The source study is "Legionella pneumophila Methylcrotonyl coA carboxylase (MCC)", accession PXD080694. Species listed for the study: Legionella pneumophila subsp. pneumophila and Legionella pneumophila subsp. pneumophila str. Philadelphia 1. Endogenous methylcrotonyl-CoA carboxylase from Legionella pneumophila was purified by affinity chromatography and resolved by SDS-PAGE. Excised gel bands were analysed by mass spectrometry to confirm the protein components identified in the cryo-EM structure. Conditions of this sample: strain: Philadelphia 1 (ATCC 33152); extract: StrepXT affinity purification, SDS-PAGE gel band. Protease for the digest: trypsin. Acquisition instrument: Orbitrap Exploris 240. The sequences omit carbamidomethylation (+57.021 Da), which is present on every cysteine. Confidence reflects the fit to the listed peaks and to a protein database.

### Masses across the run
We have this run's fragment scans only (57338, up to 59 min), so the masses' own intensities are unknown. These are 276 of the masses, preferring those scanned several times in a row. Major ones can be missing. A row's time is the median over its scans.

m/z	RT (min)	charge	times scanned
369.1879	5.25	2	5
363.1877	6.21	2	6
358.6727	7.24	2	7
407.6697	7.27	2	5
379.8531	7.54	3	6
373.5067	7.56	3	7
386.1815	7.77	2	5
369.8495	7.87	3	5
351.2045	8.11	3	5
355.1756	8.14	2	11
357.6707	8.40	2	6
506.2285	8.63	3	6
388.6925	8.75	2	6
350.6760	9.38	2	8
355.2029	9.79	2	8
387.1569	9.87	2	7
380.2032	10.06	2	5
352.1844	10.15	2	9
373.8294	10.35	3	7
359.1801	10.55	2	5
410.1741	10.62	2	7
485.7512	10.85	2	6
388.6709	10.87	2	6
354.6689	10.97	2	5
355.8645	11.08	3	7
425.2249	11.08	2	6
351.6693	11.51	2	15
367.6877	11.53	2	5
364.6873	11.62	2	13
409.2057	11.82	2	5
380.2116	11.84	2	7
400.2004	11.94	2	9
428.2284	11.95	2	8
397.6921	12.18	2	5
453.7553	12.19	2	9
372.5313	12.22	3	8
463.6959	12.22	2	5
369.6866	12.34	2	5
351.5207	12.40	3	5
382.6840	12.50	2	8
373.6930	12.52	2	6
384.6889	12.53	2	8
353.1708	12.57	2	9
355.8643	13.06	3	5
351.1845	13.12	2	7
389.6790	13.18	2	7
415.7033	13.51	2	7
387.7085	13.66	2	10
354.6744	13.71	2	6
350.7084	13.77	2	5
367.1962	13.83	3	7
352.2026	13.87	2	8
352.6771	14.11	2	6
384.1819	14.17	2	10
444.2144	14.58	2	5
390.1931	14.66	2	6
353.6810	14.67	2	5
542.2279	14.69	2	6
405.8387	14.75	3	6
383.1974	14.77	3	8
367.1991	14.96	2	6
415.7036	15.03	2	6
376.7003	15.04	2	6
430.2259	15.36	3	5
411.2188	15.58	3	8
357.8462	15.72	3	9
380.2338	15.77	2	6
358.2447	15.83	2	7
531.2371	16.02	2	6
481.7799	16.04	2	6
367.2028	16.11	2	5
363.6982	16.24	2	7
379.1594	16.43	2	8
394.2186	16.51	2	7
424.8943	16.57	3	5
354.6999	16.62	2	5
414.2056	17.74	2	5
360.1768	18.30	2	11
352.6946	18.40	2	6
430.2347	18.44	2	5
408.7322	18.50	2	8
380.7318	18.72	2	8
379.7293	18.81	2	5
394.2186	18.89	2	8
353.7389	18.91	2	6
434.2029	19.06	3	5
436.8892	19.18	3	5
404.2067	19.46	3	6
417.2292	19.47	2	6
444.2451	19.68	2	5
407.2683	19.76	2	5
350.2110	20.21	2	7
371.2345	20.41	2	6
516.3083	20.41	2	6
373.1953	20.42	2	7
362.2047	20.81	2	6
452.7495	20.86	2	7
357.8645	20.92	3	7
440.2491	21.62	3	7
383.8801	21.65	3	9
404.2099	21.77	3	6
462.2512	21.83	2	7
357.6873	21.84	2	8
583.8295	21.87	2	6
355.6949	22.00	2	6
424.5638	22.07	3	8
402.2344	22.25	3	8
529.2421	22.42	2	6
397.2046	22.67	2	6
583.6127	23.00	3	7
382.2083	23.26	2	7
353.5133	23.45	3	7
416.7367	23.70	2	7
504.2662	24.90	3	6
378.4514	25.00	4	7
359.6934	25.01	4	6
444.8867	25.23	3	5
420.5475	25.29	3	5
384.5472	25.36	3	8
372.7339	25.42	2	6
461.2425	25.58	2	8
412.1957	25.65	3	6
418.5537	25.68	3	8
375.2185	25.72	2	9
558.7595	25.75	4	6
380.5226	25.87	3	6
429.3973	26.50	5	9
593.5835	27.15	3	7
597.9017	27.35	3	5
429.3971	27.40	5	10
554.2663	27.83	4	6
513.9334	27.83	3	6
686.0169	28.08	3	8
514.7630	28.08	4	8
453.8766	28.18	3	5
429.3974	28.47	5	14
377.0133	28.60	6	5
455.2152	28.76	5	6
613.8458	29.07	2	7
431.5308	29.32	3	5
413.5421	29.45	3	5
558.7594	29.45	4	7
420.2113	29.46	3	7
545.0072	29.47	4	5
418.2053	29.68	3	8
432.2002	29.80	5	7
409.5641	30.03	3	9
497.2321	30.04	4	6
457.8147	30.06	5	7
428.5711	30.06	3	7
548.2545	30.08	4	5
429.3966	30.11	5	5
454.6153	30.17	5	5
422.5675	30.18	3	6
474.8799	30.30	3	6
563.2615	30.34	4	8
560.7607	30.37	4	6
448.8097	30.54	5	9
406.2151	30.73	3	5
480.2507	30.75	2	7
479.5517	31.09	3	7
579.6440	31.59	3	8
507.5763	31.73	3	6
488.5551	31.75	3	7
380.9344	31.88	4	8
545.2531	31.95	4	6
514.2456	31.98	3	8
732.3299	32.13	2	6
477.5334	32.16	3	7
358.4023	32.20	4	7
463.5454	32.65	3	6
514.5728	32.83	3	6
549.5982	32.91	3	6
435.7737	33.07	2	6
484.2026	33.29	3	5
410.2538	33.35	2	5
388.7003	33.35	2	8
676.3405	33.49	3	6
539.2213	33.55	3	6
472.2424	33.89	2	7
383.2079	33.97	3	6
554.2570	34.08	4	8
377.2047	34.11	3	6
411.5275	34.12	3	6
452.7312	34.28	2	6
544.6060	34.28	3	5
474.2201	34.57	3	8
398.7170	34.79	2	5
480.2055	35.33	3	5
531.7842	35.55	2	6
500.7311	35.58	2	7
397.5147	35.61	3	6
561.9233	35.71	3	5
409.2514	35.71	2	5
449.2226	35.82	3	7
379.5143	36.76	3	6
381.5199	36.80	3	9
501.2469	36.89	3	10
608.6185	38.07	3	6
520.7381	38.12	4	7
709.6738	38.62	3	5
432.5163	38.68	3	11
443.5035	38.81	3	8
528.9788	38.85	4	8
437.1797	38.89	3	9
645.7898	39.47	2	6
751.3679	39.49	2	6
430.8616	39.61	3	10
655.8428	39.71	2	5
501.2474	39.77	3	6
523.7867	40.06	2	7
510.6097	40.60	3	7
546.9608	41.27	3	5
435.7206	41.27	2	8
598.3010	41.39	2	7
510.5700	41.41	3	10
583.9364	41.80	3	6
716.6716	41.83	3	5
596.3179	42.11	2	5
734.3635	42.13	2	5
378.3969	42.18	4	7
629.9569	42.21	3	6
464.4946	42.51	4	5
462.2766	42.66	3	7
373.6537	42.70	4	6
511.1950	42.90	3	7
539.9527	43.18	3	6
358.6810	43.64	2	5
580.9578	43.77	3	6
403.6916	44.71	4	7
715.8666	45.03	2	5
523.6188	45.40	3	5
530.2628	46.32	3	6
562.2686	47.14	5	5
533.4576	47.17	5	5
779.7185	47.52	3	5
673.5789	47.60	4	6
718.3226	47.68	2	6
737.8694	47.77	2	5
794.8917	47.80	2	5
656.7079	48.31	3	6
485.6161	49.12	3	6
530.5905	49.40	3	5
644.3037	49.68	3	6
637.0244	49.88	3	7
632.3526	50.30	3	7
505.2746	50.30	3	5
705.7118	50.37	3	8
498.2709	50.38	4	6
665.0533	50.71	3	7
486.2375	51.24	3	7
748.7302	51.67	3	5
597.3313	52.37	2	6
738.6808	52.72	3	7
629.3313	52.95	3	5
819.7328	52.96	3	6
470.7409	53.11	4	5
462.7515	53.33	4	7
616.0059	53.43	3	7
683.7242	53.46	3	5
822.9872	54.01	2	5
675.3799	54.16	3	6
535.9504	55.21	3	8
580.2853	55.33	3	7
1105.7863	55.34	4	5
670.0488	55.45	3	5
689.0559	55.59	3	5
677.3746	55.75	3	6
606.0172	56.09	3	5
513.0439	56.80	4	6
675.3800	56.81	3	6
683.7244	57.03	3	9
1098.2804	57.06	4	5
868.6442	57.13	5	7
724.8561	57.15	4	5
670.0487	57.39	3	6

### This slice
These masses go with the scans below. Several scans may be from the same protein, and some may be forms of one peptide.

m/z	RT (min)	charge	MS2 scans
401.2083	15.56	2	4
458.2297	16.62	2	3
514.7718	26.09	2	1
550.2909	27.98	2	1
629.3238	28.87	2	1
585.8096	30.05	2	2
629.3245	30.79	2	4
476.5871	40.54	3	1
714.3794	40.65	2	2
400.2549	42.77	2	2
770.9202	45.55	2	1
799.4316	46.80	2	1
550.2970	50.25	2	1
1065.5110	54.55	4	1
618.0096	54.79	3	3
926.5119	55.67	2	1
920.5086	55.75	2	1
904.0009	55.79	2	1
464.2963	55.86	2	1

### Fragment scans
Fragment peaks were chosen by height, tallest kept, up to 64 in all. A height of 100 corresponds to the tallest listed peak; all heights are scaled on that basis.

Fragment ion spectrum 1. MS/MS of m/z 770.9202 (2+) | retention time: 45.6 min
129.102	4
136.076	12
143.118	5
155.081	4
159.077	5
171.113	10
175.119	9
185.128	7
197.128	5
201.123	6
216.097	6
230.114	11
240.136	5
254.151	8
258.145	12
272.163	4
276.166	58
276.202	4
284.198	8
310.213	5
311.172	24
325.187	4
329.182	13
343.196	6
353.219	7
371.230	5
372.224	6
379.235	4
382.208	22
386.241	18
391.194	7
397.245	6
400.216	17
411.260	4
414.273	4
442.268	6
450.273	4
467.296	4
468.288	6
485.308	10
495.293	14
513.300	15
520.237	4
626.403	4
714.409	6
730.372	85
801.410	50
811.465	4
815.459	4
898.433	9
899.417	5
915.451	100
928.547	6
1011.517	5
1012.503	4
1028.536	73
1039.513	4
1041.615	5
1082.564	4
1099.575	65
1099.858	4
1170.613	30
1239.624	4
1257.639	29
Best hit: LGLSAALNAPIEDTR
P(correct): 99%
Not ruled out: n/a
From: Propionyl CoA carboxylase beta subunit (lpg1827, Q5ZUH1)
Identified fragments: 143.118 = a2; 159.077 = int. SA; 171.113 = b2; 175.119 = y1; 185.128 = int. AL; 201.123 = int. LS; 230.114 = int. SAA; 240.136 = int. GLS-18; 254.151 = int. LSA-18; 258.145 = int. GLS; 272.163 = int. LSA; 276.166 = y2; 284.198 = b3; 329.182 = int. GLSA; 343.196 = int. LSAA; 353.219 = b4-18; 371.230 = b4; 391.194 = y3; 414.273 = a5; 442.268 = b5; 485.308 = a6; 495.293 = b6-18; 513.300 = b6; 520.237 = y4; 730.372 = y6; 801.410 = y7; 811.465 = b9; 898.433 = y8-17; 915.451 = y8; 1011.517 = y9-17; 1028.536 = y9; 1099.575 = y10; 1170.613 = y11; 1239.624 = y12-18; 1257.639 = y12

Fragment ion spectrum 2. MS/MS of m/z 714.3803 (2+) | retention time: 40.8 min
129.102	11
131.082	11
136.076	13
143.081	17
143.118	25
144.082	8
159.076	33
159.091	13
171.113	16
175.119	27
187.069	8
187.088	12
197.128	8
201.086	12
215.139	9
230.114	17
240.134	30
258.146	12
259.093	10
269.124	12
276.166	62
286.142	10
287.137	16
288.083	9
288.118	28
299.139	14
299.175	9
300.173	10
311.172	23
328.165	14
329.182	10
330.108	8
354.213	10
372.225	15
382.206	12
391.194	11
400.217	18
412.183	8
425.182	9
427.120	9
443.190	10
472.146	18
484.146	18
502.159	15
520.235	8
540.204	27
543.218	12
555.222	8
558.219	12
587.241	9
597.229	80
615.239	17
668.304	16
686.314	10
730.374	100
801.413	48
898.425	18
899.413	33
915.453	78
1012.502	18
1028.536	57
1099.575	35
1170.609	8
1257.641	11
Against scan 1, the neutral mass is about 113.08 Da lighter. Recurring here: that scan's y4, y6, y7, y8, y9, y10, y11 and y12. Shifted by that mass: scan 1's b3 to 171.113 (b2 here), b4 to 258.146 (b3 here), b5 to 329.182 (b4 here), b6 to 400.217 (b5 here).
Best hit: GLSAALNAPIEDTR
P(correct): 99%
Not ruled out: n/a
From: Propionyl CoA carboxylase beta subunit (lpg1827, Q5ZUH1)
Identified fragments: 131.082 = int. SA-28; 143.081 = int. AA; 143.118 = a2; 159.076 = int. SA; 171.113 = b2; 175.119 = y1; 230.114 = int. SAA; 240.134 = b3-18; 258.146 = b3; 276.166 = y2; 311.172 = b4-18; 329.182 = b4; 372.225 = a5; 382.206 = b5-18; 391.194 = y3; 400.217 = b5; 520.235 = y4; 730.374 = y6; 801.413 = y7; 898.425 = y8-17; 915.453 = y8; 1028.536 = y9; 1099.575 = y10; 1170.609 = y11; 1257.641 = y12

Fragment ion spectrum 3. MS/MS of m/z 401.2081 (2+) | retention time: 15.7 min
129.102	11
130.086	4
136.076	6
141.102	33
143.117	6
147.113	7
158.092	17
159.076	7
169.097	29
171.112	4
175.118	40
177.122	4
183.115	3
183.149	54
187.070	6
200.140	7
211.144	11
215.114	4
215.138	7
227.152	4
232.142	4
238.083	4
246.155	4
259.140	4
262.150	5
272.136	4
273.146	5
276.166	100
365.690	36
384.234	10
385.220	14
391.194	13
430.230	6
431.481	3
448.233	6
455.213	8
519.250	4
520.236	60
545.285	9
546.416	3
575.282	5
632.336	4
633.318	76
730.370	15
Against scan 2, this peptide measures about 626.34 Da lighter. Shared peaks include that scan's y1, y2, y3, y4 and y6.
Best hit: APIEDTR
P(correct): 99%
Not ruled out: n/a
From: Propionyl CoA carboxylase beta subunit (lpg1827, Q5ZUH1)
Identified fragments: 141.102 = a2; 158.092 = y1-17; 169.097 = b2; 175.118 = y1; 183.149 = int. PI-28; 211.144 = int. PI; 259.140 = y2-17; 276.166 = y2; 365.690 = y6^2+; 391.194 = y3; 455.213 = int. PIED; 520.236 = y4; 633.318 = y5; 730.370 = y6

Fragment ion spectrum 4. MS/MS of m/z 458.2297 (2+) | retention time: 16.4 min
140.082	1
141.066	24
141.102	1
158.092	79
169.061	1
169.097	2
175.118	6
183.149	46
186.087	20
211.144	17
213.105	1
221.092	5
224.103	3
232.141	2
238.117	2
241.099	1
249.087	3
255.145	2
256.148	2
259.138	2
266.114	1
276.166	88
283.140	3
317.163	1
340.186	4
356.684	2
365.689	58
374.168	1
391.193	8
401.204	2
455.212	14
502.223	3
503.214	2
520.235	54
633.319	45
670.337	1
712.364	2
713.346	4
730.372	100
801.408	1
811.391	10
Relative to scan 3, the neutral mass is about 114.04 Da heavier. Shared peaks include that scan's y1, y2, y3, y4, y5, y6 and y6^2+. Shifted by that mass: that scan's b2 to 283.140 (b3 here).
Best hit: NAPIEDTR
P(correct): 99%
Not ruled out: n/a
From: Propionyl CoA carboxylase beta subunit (lpg1827, Q5ZUH1)
Identified fragments: 141.102 = int. AP-28; 158.092 = a2; 169.061 = b2-17; 169.097 = int. AP; 175.118 = y1; 183.149 = int. PI-28; 186.087 = b2; 211.144 = int. PI; 255.145 = a3; 259.138 = y2-17; 266.114 = b3-17; 276.166 = y2; 283.140 = b3; 317.163 = y5^2+; 340.186 = int. PIE; 356.684 = y6-18^2+; 365.689 = y6^2+; 374.168 = y3-17; 391.193 = y3; 401.204 = y7^2+; 455.212 = int. PIED; 502.223 = y4-18; 503.214 = y4-17; 520.235 = y4; 633.319 = y5; 712.364 = y6-18; 713.346 = y6-17; 730.372 = y6; 801.408 = y7

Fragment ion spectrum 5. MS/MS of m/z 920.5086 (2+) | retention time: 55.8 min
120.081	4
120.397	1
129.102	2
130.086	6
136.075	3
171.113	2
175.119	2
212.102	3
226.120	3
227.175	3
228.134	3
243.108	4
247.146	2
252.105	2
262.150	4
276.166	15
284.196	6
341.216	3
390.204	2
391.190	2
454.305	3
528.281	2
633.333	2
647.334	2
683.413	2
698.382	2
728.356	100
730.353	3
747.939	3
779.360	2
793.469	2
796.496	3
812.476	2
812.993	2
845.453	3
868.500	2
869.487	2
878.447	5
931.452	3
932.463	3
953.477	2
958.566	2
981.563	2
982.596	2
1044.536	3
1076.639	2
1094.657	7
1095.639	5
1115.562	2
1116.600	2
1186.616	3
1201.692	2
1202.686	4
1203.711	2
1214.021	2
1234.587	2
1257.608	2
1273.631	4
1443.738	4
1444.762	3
Compared with scan 1, this peptide measures about 299.18 Da heavier. Recurring here: that scan's y1, y2 and y3.
Best hit: ILGLGLSAALNAP(ox)IEDTR
P(correct): 85%
Not ruled out: something else, 15%
From: Propionyl CoA carboxylase beta subunit (lpg1827, Q5ZUH1)
Identified fragments: 171.113 = int. LG; 175.119 = y1; 227.175 = b2; 228.134 = int. LN; 276.166 = y2; 284.196 = b3; 341.216 = int. LGLG; 391.190 = y3; 454.305 = b5; 633.333 = y5; 728.356 = y6-18; 796.496 = b9; 931.452 = y8; 932.463 = y8 13C; 1044.536 = y9; 1076.639 = b12-18; 1094.657 = b12; 1115.562 = y10; 1186.616 = y11; 1273.631 = y12; 1443.738 = y14

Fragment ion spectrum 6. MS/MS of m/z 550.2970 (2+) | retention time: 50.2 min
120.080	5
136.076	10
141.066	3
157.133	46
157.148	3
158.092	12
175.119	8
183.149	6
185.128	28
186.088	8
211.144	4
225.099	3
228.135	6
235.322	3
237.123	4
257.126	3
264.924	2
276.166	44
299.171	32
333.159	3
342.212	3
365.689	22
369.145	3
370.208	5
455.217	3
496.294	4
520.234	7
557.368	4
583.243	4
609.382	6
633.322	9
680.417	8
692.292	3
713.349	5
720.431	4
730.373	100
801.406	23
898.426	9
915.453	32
Against scan 4, this peptide measures about 184.13 Da heavier. Recurring here: that scan's y1, y2, y4, y5, y6, y6^2+ and y7.
Best hit: ALNAPIEDTR
P(correct): 90%
Not ruled out: n/a
From: Propionyl CoA carboxylase beta subunit (lpg1827, Q5ZUH1)
Identified fragments: 157.133 = a2; 158.092 = y1-17; 175.119 = y1; 183.149 = int. PI-28; 185.128 = b2; 186.088 = int. NA; 211.144 = int. PI; 228.135 = int. LN; 276.166 = y2; 299.171 = b3; 342.212 = a4; 365.689 = y6^2+; 370.208 = b4; 520.234 = y4; 633.322 = y5; 713.349 = y6-17; 730.373 = y6; 801.406 = y7; 898.426 = y8-17; 915.453 = y8

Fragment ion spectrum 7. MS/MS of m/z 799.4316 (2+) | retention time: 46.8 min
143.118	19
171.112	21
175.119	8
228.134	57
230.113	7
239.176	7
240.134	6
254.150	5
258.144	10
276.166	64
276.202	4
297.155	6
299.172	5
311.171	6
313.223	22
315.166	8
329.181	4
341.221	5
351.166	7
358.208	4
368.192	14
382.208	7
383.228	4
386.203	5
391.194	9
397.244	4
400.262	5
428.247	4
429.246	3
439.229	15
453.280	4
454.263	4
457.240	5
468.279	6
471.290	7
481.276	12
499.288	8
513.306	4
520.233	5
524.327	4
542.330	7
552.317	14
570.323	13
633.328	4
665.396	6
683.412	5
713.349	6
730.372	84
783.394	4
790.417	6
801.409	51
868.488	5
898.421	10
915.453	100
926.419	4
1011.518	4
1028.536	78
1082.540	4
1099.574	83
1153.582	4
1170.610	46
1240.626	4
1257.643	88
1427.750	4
Relative to scan 1, this peptide measures about 57.02 Da heavier. Recurring here: scan 1's y4, y6, y7, y8, y9, y10, y11 and y12. Moved by the same mass: that scan's b2 to 228.134 (b3 here), b3 to 341.221 (b4 here), b4 to 428.247 (b5 here), b5 to 499.288 (b6 here), b6 to 570.323 (b7 here).
Best hit: GLGLSAALNAPIEDTR
P(correct): 99%
Not ruled out: n/a
From: Propionyl CoA carboxylase beta subunit (lpg1827, Q5ZUH1)
Identified fragments: 143.118 = a2; 171.112 = b2; 175.119 = y1; 228.134 = b3; 230.113 = int. SAA; 240.134 = int. GLS-18; 258.144 = int. GLS; 276.166 = y2; 299.172 = int. ALN; 313.223 = a4; 329.181 = int. GLSA; 341.221 = b4; 391.194 = y3; 428.247 = b5; 471.290 = a6; 481.276 = b6-18; 499.288 = b6; 520.233 = y4; 542.330 = a7; 552.317 = b7-18; 570.323 = b7; 665.396 = b8-18; 683.412 = b8; 713.349 = y6-17; 730.372 = y6; 783.394 = y7-18; 790.417 = parent-18^2+; 801.409 = y7; 868.488 = b10; 898.421 = y8-17; 915.453 = y8; 1011.518 = y9-17; 1028.536 = y9; 1082.540 = y10-17; 1099.574 = y10; 1153.582 = y11-17; 1170.610 = y11; 1240.626 = y12-17; 1257.643 = y12; 1427.750 = y14

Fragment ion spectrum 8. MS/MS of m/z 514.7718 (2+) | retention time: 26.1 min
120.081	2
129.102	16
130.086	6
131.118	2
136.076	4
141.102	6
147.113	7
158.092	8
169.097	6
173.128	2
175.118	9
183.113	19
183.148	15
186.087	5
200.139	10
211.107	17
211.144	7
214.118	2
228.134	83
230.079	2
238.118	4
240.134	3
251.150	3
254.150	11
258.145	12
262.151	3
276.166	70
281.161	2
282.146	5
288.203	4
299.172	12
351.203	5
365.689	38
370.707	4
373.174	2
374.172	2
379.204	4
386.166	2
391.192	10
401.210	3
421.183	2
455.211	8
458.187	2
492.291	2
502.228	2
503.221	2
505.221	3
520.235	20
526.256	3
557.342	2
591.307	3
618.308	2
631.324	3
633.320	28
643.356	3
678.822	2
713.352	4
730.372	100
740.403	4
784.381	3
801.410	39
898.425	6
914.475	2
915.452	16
Relative to scan 6, this peptide measures about 71.05 Da lighter. Shared peaks include that scan's y1, y2, y4, y5, y6, y6^2+, y7 and y8.
Best hit: LNAPIEDTR
P(correct): 99%
Not ruled out: n/a
From: Propionyl CoA carboxylase beta subunit (lpg1827, Q5ZUH1)
Identified fragments: 141.102 = int. AP-28; 158.092 = y1-17; 169.097 = int. AP; 175.118 = y1; 183.148 = int. PI-28; 186.087 = int. NA; 200.139 = a2; 211.107 = b2-17; 211.144 = int. PI; 228.134 = b2; 276.166 = y2; 281.161 = b3-18; 282.146 = b3-17; 299.172 = b3; 365.689 = y6^2+; 391.192 = y3; 401.210 = y7^2+; 455.211 = int. PIED; 502.228 = y4-18; 520.235 = y4; 633.320 = y5; 713.352 = y6-17; 730.372 = y6; 784.381 = y7-17; 801.410 = y7; 898.425 = y8-17; 915.452 = y8

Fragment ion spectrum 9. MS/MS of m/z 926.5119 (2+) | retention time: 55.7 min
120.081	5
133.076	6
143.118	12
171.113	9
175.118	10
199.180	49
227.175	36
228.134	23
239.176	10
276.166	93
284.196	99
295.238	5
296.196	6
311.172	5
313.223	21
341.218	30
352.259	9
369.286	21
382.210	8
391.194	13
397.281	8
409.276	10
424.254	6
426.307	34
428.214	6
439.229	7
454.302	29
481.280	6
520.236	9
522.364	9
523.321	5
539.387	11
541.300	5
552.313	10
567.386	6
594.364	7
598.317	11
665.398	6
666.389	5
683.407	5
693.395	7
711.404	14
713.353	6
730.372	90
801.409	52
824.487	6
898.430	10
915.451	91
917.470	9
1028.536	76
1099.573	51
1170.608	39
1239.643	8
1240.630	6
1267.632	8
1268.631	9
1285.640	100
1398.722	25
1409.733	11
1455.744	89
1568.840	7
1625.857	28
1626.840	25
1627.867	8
Against scan 5, the neutral mass is about 12.01 Da heavier. Shared peaks include scan 5's b2, b3, b5, y1, y2 and y3. Moved by the same mass: scan 5's y12 to 1285.640, y14 to 1455.744.
Best hit: ILGLGLS(fo)AALNAPIEDTR
P(correct): 90%
Not ruled out: n/a
From: Propionyl CoA carboxylase beta subunit (lpg1827, Q5ZUH1)
Identified fragments: 143.118 = int. LG-28; 171.113 = int. LG; 175.118 = y1; 199.180 = a2; 227.175 = b2; 228.134 = int. LN; 276.166 = y2; 284.196 = b3; 341.218 = int. LGLG; 369.286 = a4; 391.194 = y3; 397.281 = b4; 426.307 = a5; 454.302 = b5; 520.236 = y4; 567.386 = b6; 713.353 = y6-17; 730.372 = y6; 801.409 = y7; 824.487 = b9; 898.430 = y8-17; 915.451 = y8; 1028.536 = y9; 1099.573 = y10; 1170.608 = y11; 1267.632 = y12-18; 1268.631 = y12-18 13C; 1285.640 = y12; 1398.722 = y13; 1455.744 = y14; 1568.840 = y15; 1625.857 = y16

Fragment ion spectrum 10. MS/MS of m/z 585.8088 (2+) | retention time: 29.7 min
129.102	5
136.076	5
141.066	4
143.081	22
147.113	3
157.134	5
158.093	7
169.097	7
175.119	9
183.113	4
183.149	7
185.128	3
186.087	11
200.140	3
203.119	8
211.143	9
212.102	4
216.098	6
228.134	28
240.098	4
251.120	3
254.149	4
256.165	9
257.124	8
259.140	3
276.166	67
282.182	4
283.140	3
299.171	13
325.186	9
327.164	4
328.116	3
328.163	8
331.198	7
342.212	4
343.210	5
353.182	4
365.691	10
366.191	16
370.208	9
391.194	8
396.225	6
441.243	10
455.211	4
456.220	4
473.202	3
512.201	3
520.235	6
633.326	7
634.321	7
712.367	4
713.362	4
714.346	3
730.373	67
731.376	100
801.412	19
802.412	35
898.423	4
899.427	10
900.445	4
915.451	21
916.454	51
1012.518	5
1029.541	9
Relative to scan 6, this peptide measures about 71.02 Da heavier. The peaks in common include scan 6's y1, y2, y4, y5, y6, y6^2+, y7 and y8. Shifted by that mass: scan 6's b4 to 441.243 (b5 here).
Best hit: AALNAPIEDTR
P(correct): 99%
Not ruled out: n/a
From: Propionyl CoA carboxylase beta subunit (lpg1827, Q5ZUH1)
Identified fragments: 143.081 = b2; 158.093 = y1-17; 175.119 = y1; 256.165 = b3; 259.140 = y2-17; 276.166 = y2; 282.182 = int. API; 283.140 = int. NAP; 299.171 = int. ALN; 342.212 = a4; 353.182 = b4-17; 365.691 = y6^2+; 370.208 = b4; 391.194 = y3; 396.225 = int. LNAP; 441.243 = b5; 455.211 = int. PIED; 520.235 = y4; 633.326 = y5; 712.367 = y6-18; 730.373 = y6; 801.412 = y7; 898.423 = y8-17; 915.451 = y8

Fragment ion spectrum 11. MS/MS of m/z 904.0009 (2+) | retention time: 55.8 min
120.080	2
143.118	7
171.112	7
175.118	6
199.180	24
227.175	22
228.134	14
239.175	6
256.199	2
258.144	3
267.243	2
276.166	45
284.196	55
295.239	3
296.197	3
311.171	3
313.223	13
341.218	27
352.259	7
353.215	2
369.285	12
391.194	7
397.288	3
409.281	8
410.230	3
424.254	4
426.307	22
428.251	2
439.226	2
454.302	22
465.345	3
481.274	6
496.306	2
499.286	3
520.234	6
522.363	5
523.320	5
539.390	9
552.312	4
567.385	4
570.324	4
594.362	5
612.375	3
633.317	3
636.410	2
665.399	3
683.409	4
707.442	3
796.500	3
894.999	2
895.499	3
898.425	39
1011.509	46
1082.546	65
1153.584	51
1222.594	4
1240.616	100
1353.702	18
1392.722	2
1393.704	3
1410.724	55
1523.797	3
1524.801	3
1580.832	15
Relative to scan 5, the neutral mass is about 33.02 Da lighter. Recurring here: scan 5's b2, b3, b5, y1, y2 and y3. Moved by the same mass: that scan's y8 to 898.425, y9 to 1011.509, y10 to 1082.546, y11 to 1153.584, y12 to 1240.616.
Best hit: ILGLGLSAALN(-nh3)APIEDTR
P(correct): 70%
Not ruled out: something else, 30%
From: Propionyl CoA carboxylase beta subunit (lpg1827, Q5ZUH1), if the peptide is right
Identified fragments: 143.118 = int. LG-28; 171.112 = int. LG; 175.118 = y1; 199.180 = a2; 227.175 = b2; 228.134 = int. GLG; 256.199 = a3; 258.144 = int. GLS; 276.166 = y2; 284.196 = b3; 341.218 = int. LGLG; 391.194 = y3; 426.307 = a5; 454.302 = b5; 520.234 = y4; 539.390 = a6; 567.385 = b6; 633.317 = y5; 636.410 = b7-18; 707.442 = b8-18; 894.999 = parent-18^2+; 895.499 = parent-18^2+ 13C; 898.425 = y8; 1011.509 = y9; 1082.546 = y10; 1153.584 = y11; 1222.594 = y12-18; 1240.616 = y12; 1353.702 = y13; 1392.722 = y14-18; 1393.704 = y14-17; 1410.724 = y14; 1523.797 = y15; 1524.801 = y15 13C; 1580.832 = y16

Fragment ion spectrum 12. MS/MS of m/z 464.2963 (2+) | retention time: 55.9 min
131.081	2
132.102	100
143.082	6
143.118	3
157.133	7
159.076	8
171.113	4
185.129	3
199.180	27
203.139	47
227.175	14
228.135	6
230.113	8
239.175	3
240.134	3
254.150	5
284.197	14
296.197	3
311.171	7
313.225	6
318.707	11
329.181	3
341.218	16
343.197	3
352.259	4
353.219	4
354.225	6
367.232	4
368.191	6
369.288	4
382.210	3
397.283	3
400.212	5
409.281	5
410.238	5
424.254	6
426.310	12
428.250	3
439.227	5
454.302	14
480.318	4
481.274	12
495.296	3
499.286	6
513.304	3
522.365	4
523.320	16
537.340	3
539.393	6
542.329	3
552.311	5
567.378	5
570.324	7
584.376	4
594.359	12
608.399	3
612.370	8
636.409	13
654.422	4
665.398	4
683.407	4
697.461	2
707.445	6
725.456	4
Compared with scan 5, this peptide measures about 912.42 Da lighter. Shared peaks include that scan's b2, b3 and b5. Moved by the same mass: that scan's y10 to 203.139 (y2 here).
Best hit: ILGLGLSAAL
P(correct): 99%
Not ruled out: n/a
From: Propionyl CoA carboxylase beta subunit (lpg1827, Q5ZUH1)
Identified fragments: 131.081 = int. SA-28; 132.102 = y1; 143.082 = int. AA; 143.118 = int. LG-28; 159.076 = int. SA; 171.113 = int. LG; 185.129 = y2-18; 199.180 = a2; 203.139 = y2; 227.175 = b2; 228.135 = int. GLG; 230.113 = int. SAA; 284.197 = b3; 329.181 = int. GLSA; 341.218 = int. LGLG; 343.197 = y4-18; 369.288 = a4; 397.283 = b4; 426.310 = a5; 454.302 = b5; 513.304 = y6-18; 636.409 = b7-18; 654.422 = b7; 683.407 = y8-18; 697.461 = a8; 707.445 = b8-18; 725.456 = b8

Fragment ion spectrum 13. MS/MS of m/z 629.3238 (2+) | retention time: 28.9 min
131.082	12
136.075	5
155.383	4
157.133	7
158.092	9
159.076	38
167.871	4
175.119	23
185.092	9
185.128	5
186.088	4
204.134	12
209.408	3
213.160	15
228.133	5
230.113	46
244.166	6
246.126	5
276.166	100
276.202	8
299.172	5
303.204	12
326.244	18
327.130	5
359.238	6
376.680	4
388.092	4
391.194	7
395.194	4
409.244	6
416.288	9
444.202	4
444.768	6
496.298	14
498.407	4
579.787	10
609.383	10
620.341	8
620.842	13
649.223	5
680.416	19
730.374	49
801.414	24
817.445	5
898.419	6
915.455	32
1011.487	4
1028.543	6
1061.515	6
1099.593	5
Compared with scan 10, this peptide measures about 87.03 Da heavier. Shared peaks include scan 10's y1, y2, y3, y6, y7 and y8. Shifted by that mass: scan 10's b2 to 230.113 (b3 here).
Best hit: SAALNAPIEDTR
P(correct): 99%
Not ruled out: n/a
From: Propionyl CoA carboxylase beta subunit (lpg1827, Q5ZUH1)
Identified fragments: 131.082 = a2; 157.133 = int. AL-28; 158.092 = y1-17; 159.076 = b2; 175.119 = y1; 185.128 = int. AL; 186.088 = int. NA; 228.133 = int. LN; 230.113 = b3; 276.166 = y2; 299.172 = int. ALN; 391.194 = y3; 730.374 = y6; 801.414 = y7; 898.419 = y8-17; 915.455 = y8; 1028.543 = y9

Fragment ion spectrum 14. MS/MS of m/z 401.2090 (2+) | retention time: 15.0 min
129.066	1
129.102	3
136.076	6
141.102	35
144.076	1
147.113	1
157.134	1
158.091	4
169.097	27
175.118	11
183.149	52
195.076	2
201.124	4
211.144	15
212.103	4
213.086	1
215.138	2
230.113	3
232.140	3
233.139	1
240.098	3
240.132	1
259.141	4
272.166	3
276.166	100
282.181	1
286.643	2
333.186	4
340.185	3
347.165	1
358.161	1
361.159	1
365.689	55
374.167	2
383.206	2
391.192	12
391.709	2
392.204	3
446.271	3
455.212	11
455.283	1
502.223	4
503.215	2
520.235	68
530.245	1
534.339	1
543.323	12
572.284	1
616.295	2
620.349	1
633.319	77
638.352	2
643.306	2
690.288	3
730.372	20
Same precursor as scan 3. Shared peaks include scan 3's b2, y1, y2, y3, y4, y5, y6 and y6^2+.
Best hit: APIEDTR
P(correct): 99%
Not ruled out: n/a
From: Propionyl CoA carboxylase beta subunit (lpg1827, Q5ZUH1)
Identified fragments: 141.102 = a2; 158.091 = y1-17; 169.097 = b2; 175.118 = y1; 183.149 = int. PI-28; 211.144 = int. PI; 259.141 = y2-17; 276.166 = y2; 282.181 = b3; 340.185 = int. PIE; 358.161 = int. IED; 365.689 = y6^2+; 374.167 = y3-17; 391.192 = y3; 392.204 = parent-18^2+; 455.212 = int. PIED; 502.223 = y4-18; 520.235 = y4; 616.295 = y5-17; 633.319 = y5; 730.372 = y6

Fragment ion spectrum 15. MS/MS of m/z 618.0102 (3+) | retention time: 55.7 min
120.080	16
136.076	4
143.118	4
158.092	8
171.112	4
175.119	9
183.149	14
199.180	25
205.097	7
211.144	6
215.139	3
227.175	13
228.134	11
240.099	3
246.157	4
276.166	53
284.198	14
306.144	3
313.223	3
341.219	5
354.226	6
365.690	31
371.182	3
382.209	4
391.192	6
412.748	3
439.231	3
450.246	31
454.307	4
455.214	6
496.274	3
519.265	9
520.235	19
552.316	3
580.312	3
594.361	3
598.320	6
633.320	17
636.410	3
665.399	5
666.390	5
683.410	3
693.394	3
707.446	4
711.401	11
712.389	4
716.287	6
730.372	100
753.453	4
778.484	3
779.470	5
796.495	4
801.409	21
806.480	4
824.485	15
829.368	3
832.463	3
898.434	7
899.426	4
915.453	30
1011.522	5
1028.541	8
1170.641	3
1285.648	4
The same neutral mass as scan 9, in a different charge state and at about the same time. Shared peaks include that scan's y2, y3, y4, y6, y7, y8, y9 and y12.
Best hit: ILGLGLS(fo)AALNAPIEDTR
P(correct): 65%
Not ruled out: something else, 35%
From: Propionyl CoA carboxylase beta subunit (lpg1827, Q5ZUH1), if the peptide is right
Identified fragments: 143.118 = int. LG-28; 158.092 = y1-17; 171.112 = int. LG; 175.119 = y1; 183.149 = int. PI-28; 199.180 = a2; 211.144 = int. PI; 227.175 = b2; 228.134 = int. LN; 276.166 = y2; 284.198 = b3; 341.219 = int. LGLG; 365.690 = y6^2+; 391.192 = y3; 454.307 = b5; 455.214 = int. PIED; 520.235 = y4; 580.312 = y17^3+; 633.320 = y5; 730.372 = y6; 753.453 = b8; 796.495 = a9; 801.409 = y7; 806.480 = b9-18; 824.485 = b9; 898.434 = y8-17; 915.453 = y8; 1011.522 = y9-17; 1028.541 = y9; 1285.648 = y12

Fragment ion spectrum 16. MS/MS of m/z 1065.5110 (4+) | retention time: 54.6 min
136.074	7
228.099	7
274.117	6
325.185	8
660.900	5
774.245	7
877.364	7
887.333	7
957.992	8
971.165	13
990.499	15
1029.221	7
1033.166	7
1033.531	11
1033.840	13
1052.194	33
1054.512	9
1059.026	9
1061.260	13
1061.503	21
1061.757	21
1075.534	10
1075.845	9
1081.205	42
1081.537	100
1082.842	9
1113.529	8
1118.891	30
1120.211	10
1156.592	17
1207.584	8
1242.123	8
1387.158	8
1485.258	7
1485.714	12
Best hit: no peptide assigned

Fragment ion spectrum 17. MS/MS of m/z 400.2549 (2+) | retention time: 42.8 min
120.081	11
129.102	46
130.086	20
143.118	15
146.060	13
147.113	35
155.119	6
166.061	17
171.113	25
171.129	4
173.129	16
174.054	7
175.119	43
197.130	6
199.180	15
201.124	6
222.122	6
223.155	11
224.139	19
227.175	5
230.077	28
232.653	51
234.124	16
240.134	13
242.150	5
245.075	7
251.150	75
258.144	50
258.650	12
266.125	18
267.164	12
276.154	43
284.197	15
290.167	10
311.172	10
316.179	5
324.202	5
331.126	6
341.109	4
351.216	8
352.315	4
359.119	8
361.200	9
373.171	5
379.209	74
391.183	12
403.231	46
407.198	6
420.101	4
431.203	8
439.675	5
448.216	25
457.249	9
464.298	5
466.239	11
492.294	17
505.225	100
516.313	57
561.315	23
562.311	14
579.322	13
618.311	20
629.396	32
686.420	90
Best hit: LGLLVER
P(correct): 98%
Not ruled out: n/a
From: ATP-binding protein (I8Y58_003082, A0AAN5R6L1)
Identified fragments: 143.118 = a2; 171.113 = b2; 175.119 = y1; 284.197 = b3; 403.231 = y3; 516.313 = y4; 629.396 = y5; 686.420 = y6

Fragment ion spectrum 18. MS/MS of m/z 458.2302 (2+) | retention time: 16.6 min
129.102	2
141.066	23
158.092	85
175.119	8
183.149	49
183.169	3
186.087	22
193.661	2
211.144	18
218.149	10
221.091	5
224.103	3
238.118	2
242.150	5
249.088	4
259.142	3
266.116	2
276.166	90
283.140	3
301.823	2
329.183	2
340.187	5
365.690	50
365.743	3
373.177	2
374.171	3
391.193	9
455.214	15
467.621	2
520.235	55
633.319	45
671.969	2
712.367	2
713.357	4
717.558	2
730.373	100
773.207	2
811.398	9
Same precursor as scan 4 and at about the same time. The peaks in common include that scan's b3, y1, y2, y3, y4, y5, y6 and y6^2+.
Best hit: NAPIEDTR
P(correct): 99%
Not ruled out: n/a
From: Propionyl CoA carboxylase beta subunit (lpg1827, Q5ZUH1)
Identified fragments: 158.092 = a2; 175.119 = y1; 183.149 = int. PI-28; 186.087 = b2; 211.144 = int. PI; 259.142 = y2-17; 266.116 = b3-17; 276.166 = y2; 283.140 = b3; 340.187 = int. PIE; 365.690 = y6^2+; 374.171 = y3-17; 391.193 = y3; 455.214 = int. PIED; 520.235 = y4; 633.319 = y5; 712.367 = y6-18; 730.373 = y6

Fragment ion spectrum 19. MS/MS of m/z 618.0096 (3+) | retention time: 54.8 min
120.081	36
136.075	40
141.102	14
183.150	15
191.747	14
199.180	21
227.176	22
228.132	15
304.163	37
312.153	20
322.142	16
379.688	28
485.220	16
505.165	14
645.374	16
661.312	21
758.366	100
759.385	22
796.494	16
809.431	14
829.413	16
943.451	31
Best hit: ILGLGLSAALNAPIEDT(fo)R
P(correct): 40%
Not ruled out: something else, 60%
From: Propionyl CoA carboxylase beta subunit (lpg1827, Q5ZUH1), if the peptide is right
Identified fragments: 199.180 = a2; 227.176 = b2; 304.163 = y2; 379.688 = y6^2+; 661.312 = y5; 758.366 = y6; 796.494 = b9; 829.413 = y7; 943.451 = y8

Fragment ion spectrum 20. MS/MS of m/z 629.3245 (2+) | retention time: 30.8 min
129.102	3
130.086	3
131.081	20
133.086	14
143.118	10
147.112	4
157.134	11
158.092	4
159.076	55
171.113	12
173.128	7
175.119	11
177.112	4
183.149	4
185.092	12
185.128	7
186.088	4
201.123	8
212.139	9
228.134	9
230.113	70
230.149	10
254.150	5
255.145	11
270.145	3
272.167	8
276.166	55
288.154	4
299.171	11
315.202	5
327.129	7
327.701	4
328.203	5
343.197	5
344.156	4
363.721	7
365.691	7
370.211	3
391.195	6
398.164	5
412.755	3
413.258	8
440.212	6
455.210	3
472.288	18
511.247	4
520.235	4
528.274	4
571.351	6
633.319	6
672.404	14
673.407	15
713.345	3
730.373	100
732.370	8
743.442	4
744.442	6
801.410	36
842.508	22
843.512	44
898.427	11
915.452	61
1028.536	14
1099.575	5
Same precursor as scan 13, but 2 min later. The peaks in common include scan 13's b3, y1, y2, y3, y6, y7, y8 and y9.
Best hit: SAALNAPIEDTR
P(correct): 99%
Not ruled out: n/a
From: Propionyl CoA carboxylase beta subunit (lpg1827, Q5ZUH1)
Identified fragments: 131.081 = a2; 157.134 = int. AL-28; 158.092 = y1-17; 159.076 = b2; 175.119 = y1; 185.128 = int. AL; 186.088 = int. NA; 228.134 = int. LN; 230.113 = b3; 276.166 = y2; 299.171 = int. ALN; 315.202 = a4; 343.197 = b4; 365.691 = y6^2+; 370.211 = int. AALN; 391.195 = y3; 440.212 = b5-17; 455.210 = int. PIED; 511.247 = b6-17; 520.235 = y4; 528.274 = b6; 633.319 = y5; 713.345 = y6-17; 730.373 = y6; 801.410 = y7; 898.427 = y8-17; 915.452 = y8; 1028.536 = y9; 1099.575 = y10

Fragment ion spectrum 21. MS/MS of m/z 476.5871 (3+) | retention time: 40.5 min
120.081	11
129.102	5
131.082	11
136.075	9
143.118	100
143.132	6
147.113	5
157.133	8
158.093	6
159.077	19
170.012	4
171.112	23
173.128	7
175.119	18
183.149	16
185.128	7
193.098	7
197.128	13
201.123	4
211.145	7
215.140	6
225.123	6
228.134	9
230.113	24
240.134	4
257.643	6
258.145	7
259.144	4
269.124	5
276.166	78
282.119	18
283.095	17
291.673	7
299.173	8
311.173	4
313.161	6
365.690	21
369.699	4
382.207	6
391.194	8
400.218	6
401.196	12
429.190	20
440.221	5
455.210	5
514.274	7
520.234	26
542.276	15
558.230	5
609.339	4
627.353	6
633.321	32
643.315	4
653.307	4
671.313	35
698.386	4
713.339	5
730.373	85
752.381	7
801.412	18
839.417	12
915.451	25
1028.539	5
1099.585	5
The same neutral mass as scan 2, at another charge and at about the same time. The peaks in common include that scan's y2, y3, y4, y6, y7, y8, y9 and y10.
Best hit: GLSAALNAPIEDTR
P(correct): 99%
Not ruled out: n/a
From: Propionyl CoA carboxylase beta subunit (lpg1827, Q5ZUH1)
Identified fragments: 131.082 = int. SA-28; 143.118 = a2; 157.133 = int. AL-28; 158.093 = y1-17; 159.077 = int. SA; 171.112 = b2; 173.128 = int. LS-28; 175.119 = y1; 183.149 = int. PI-28; 185.128 = int. AL; 201.123 = int. LS; 211.145 = int. PI; 228.134 = int. LN; 230.113 = int. SAA; 240.134 = b3-18; 258.145 = b3; 259.144 = y2-17; 276.166 = y2; 299.173 = int. ALN; 311.173 = b4-18; 365.690 = y6^2+; 382.207 = b5-18; 391.194 = y3; 400.218 = b5; 520.234 = y4; 609.339 = b7-18; 627.353 = b7; 633.321 = y5; 698.386 = b8; 713.339 = y6-17; 730.373 = y6; 801.412 = y7; 915.451 = y8; 1028.539 = y9; 1099.585 = y10

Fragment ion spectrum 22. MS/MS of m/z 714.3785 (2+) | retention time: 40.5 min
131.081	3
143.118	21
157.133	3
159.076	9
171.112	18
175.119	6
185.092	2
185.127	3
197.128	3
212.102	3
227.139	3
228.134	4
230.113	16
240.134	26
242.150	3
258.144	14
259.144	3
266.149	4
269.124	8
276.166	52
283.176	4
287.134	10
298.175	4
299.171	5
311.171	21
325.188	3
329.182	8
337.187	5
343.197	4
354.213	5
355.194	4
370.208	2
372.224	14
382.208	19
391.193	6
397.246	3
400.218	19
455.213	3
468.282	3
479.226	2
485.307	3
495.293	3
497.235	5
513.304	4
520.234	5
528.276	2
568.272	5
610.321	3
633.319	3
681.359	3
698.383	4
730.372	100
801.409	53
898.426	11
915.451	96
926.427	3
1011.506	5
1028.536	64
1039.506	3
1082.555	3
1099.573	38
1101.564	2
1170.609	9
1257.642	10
Same neutral mass as scan 21, in a different charge state and at about the same time. Shared peaks include that scan's y3, y4, y5, y6, y7, y8, y9 and y10.
Best hit: GLSAALNAPIEDTR
P(correct): 99%
Not ruled out: n/a
From: Propionyl CoA carboxylase beta subunit (lpg1827, Q5ZUH1)
Identified fragments: 131.081 = int. SA-28; 143.118 = a2; 157.133 = int. AL-28; 159.076 = int. SA; 171.112 = b2; 175.119 = y1; 185.127 = int. AL; 212.102 = int. SAA-18; 228.134 = int. LN; 230.113 = int. SAA; 240.134 = b3-18; 258.144 = b3; 276.166 = y2; 299.171 = int. ALN; 311.171 = b4-18; 329.182 = b4; 343.197 = int. LSAA; 370.208 = int. AALN; 372.224 = a5; 382.208 = b5-18; 391.193 = y3; 400.218 = b5; 455.213 = int. PIED; 485.307 = a6; 495.293 = b6-18; 513.304 = b6; 520.234 = y4; 610.321 = b7-17; 633.319 = y5; 681.359 = b8-17; 698.383 = b8; 730.372 = y6; 801.409 = y7; 898.426 = y8-17; 915.451 = y8; 1011.506 = y9-17; 1028.536 = y9; 1082.555 = y10-17; 1099.573 = y10; 1170.609 = y11; 1257.642 = y12

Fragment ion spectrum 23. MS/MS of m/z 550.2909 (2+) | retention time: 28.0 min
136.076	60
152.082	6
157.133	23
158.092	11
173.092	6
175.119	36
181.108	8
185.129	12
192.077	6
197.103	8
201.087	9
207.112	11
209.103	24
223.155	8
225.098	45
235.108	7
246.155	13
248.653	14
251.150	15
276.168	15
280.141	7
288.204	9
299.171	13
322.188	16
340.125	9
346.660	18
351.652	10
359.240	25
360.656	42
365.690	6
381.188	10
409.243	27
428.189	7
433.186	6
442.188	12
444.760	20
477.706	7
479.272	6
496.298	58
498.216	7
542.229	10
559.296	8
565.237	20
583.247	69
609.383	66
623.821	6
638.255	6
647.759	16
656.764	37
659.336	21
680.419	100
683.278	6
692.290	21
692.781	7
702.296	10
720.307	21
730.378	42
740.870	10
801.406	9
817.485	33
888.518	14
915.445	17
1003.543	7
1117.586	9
The same precursor as scan 6, but 22 min earlier. Recurring here: that scan's b2, b3, y1, y2, y6, y6^2+, y7 and y8.
Best hit: ALNAPIEDTR
P(correct): 99%
Not ruled out: n/a
From: Propionyl CoA carboxylase beta subunit (lpg1827, Q5ZUH1)
Identified fragments: 157.133 = a2; 158.092 = y1-17; 175.119 = y1; 185.129 = b2; 276.168 = y2; 299.171 = b3; 365.690 = y6^2+; 730.378 = y6; 801.406 = y7; 915.445 = y8

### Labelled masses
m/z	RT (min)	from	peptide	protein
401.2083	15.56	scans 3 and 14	APIEDTR	Propionyl CoA carboxylase beta subunit (Q5ZUH1)
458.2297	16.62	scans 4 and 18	NAPIEDTR	Propionyl CoA carboxylase beta subunit (Q5ZUH1)
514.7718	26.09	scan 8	LNAPIEDTR	Propionyl CoA carboxylase beta subunit (Q5ZUH1)
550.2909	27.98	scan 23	ALNAPIEDTR	Propionyl CoA carboxylase beta subunit (Q5ZUH1)
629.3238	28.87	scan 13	SAALNAPIEDTR	Propionyl CoA carboxylase beta subunit (Q5ZUH1)
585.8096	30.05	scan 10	AALNAPIEDTR	Propionyl CoA carboxylase beta subunit (Q5ZUH1)
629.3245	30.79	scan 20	SAALNAPIEDTR	Propionyl CoA carboxylase beta subunit (Q5ZUH1)
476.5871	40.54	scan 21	GLSAALNAPIEDTR	Propionyl CoA carboxylase beta subunit (Q5ZUH1)
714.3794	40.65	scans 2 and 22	GLSAALNAPIEDTR	Propionyl CoA carboxylase beta subunit (Q5ZUH1)
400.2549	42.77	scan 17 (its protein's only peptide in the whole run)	LGLLVER	ATP-binding protein (A0AAN5R6L1) (rests on one peptide)
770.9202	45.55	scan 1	LGLSAALNAPIEDTR	Propionyl CoA carboxylase beta subunit (Q5ZUH1)
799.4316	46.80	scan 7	GLGLSAALNAPIEDTR	Propionyl CoA carboxylase beta subunit (Q5ZUH1)
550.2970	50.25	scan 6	ALNAPIEDTR	Propionyl CoA carboxylase beta subunit (Q5ZUH1)
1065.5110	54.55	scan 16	unknown	-
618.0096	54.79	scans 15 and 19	ILGLGLS(fo)AALNAPIEDTR (uncertain)	Propionyl CoA carboxylase beta subunit (Q5ZUH1), if the peptide is right
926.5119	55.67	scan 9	ILGLGLS(fo)AALNAPIEDTR	Propionyl CoA carboxylase beta subunit (Q5ZUH1)
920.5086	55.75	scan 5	ILGLGLSAALNAP(ox)IEDTR	Propionyl CoA carboxylase beta subunit (Q5ZUH1)
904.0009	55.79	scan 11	ILGLGLSAALN(-nh3)APIEDTR (uncertain)	Propionyl CoA carboxylase beta subunit (Q5ZUH1), if the peptide is right
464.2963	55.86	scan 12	ILGLGLSAAL	Propionyl CoA carboxylase beta subunit (Q5ZUH1)

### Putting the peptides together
- Scans 1, 2, 3, 4, 5, 6, 7, 8, 9, 10, 12, 13, 14, 18, 20, 21, 22 and 23: 11 peptides of Propionyl CoA carboxylase beta subunit (lpg1827, Q5ZUH1). These scans cover residues 512-529 of its 535 residues. Scans 11, 15 and 19 may belong here too.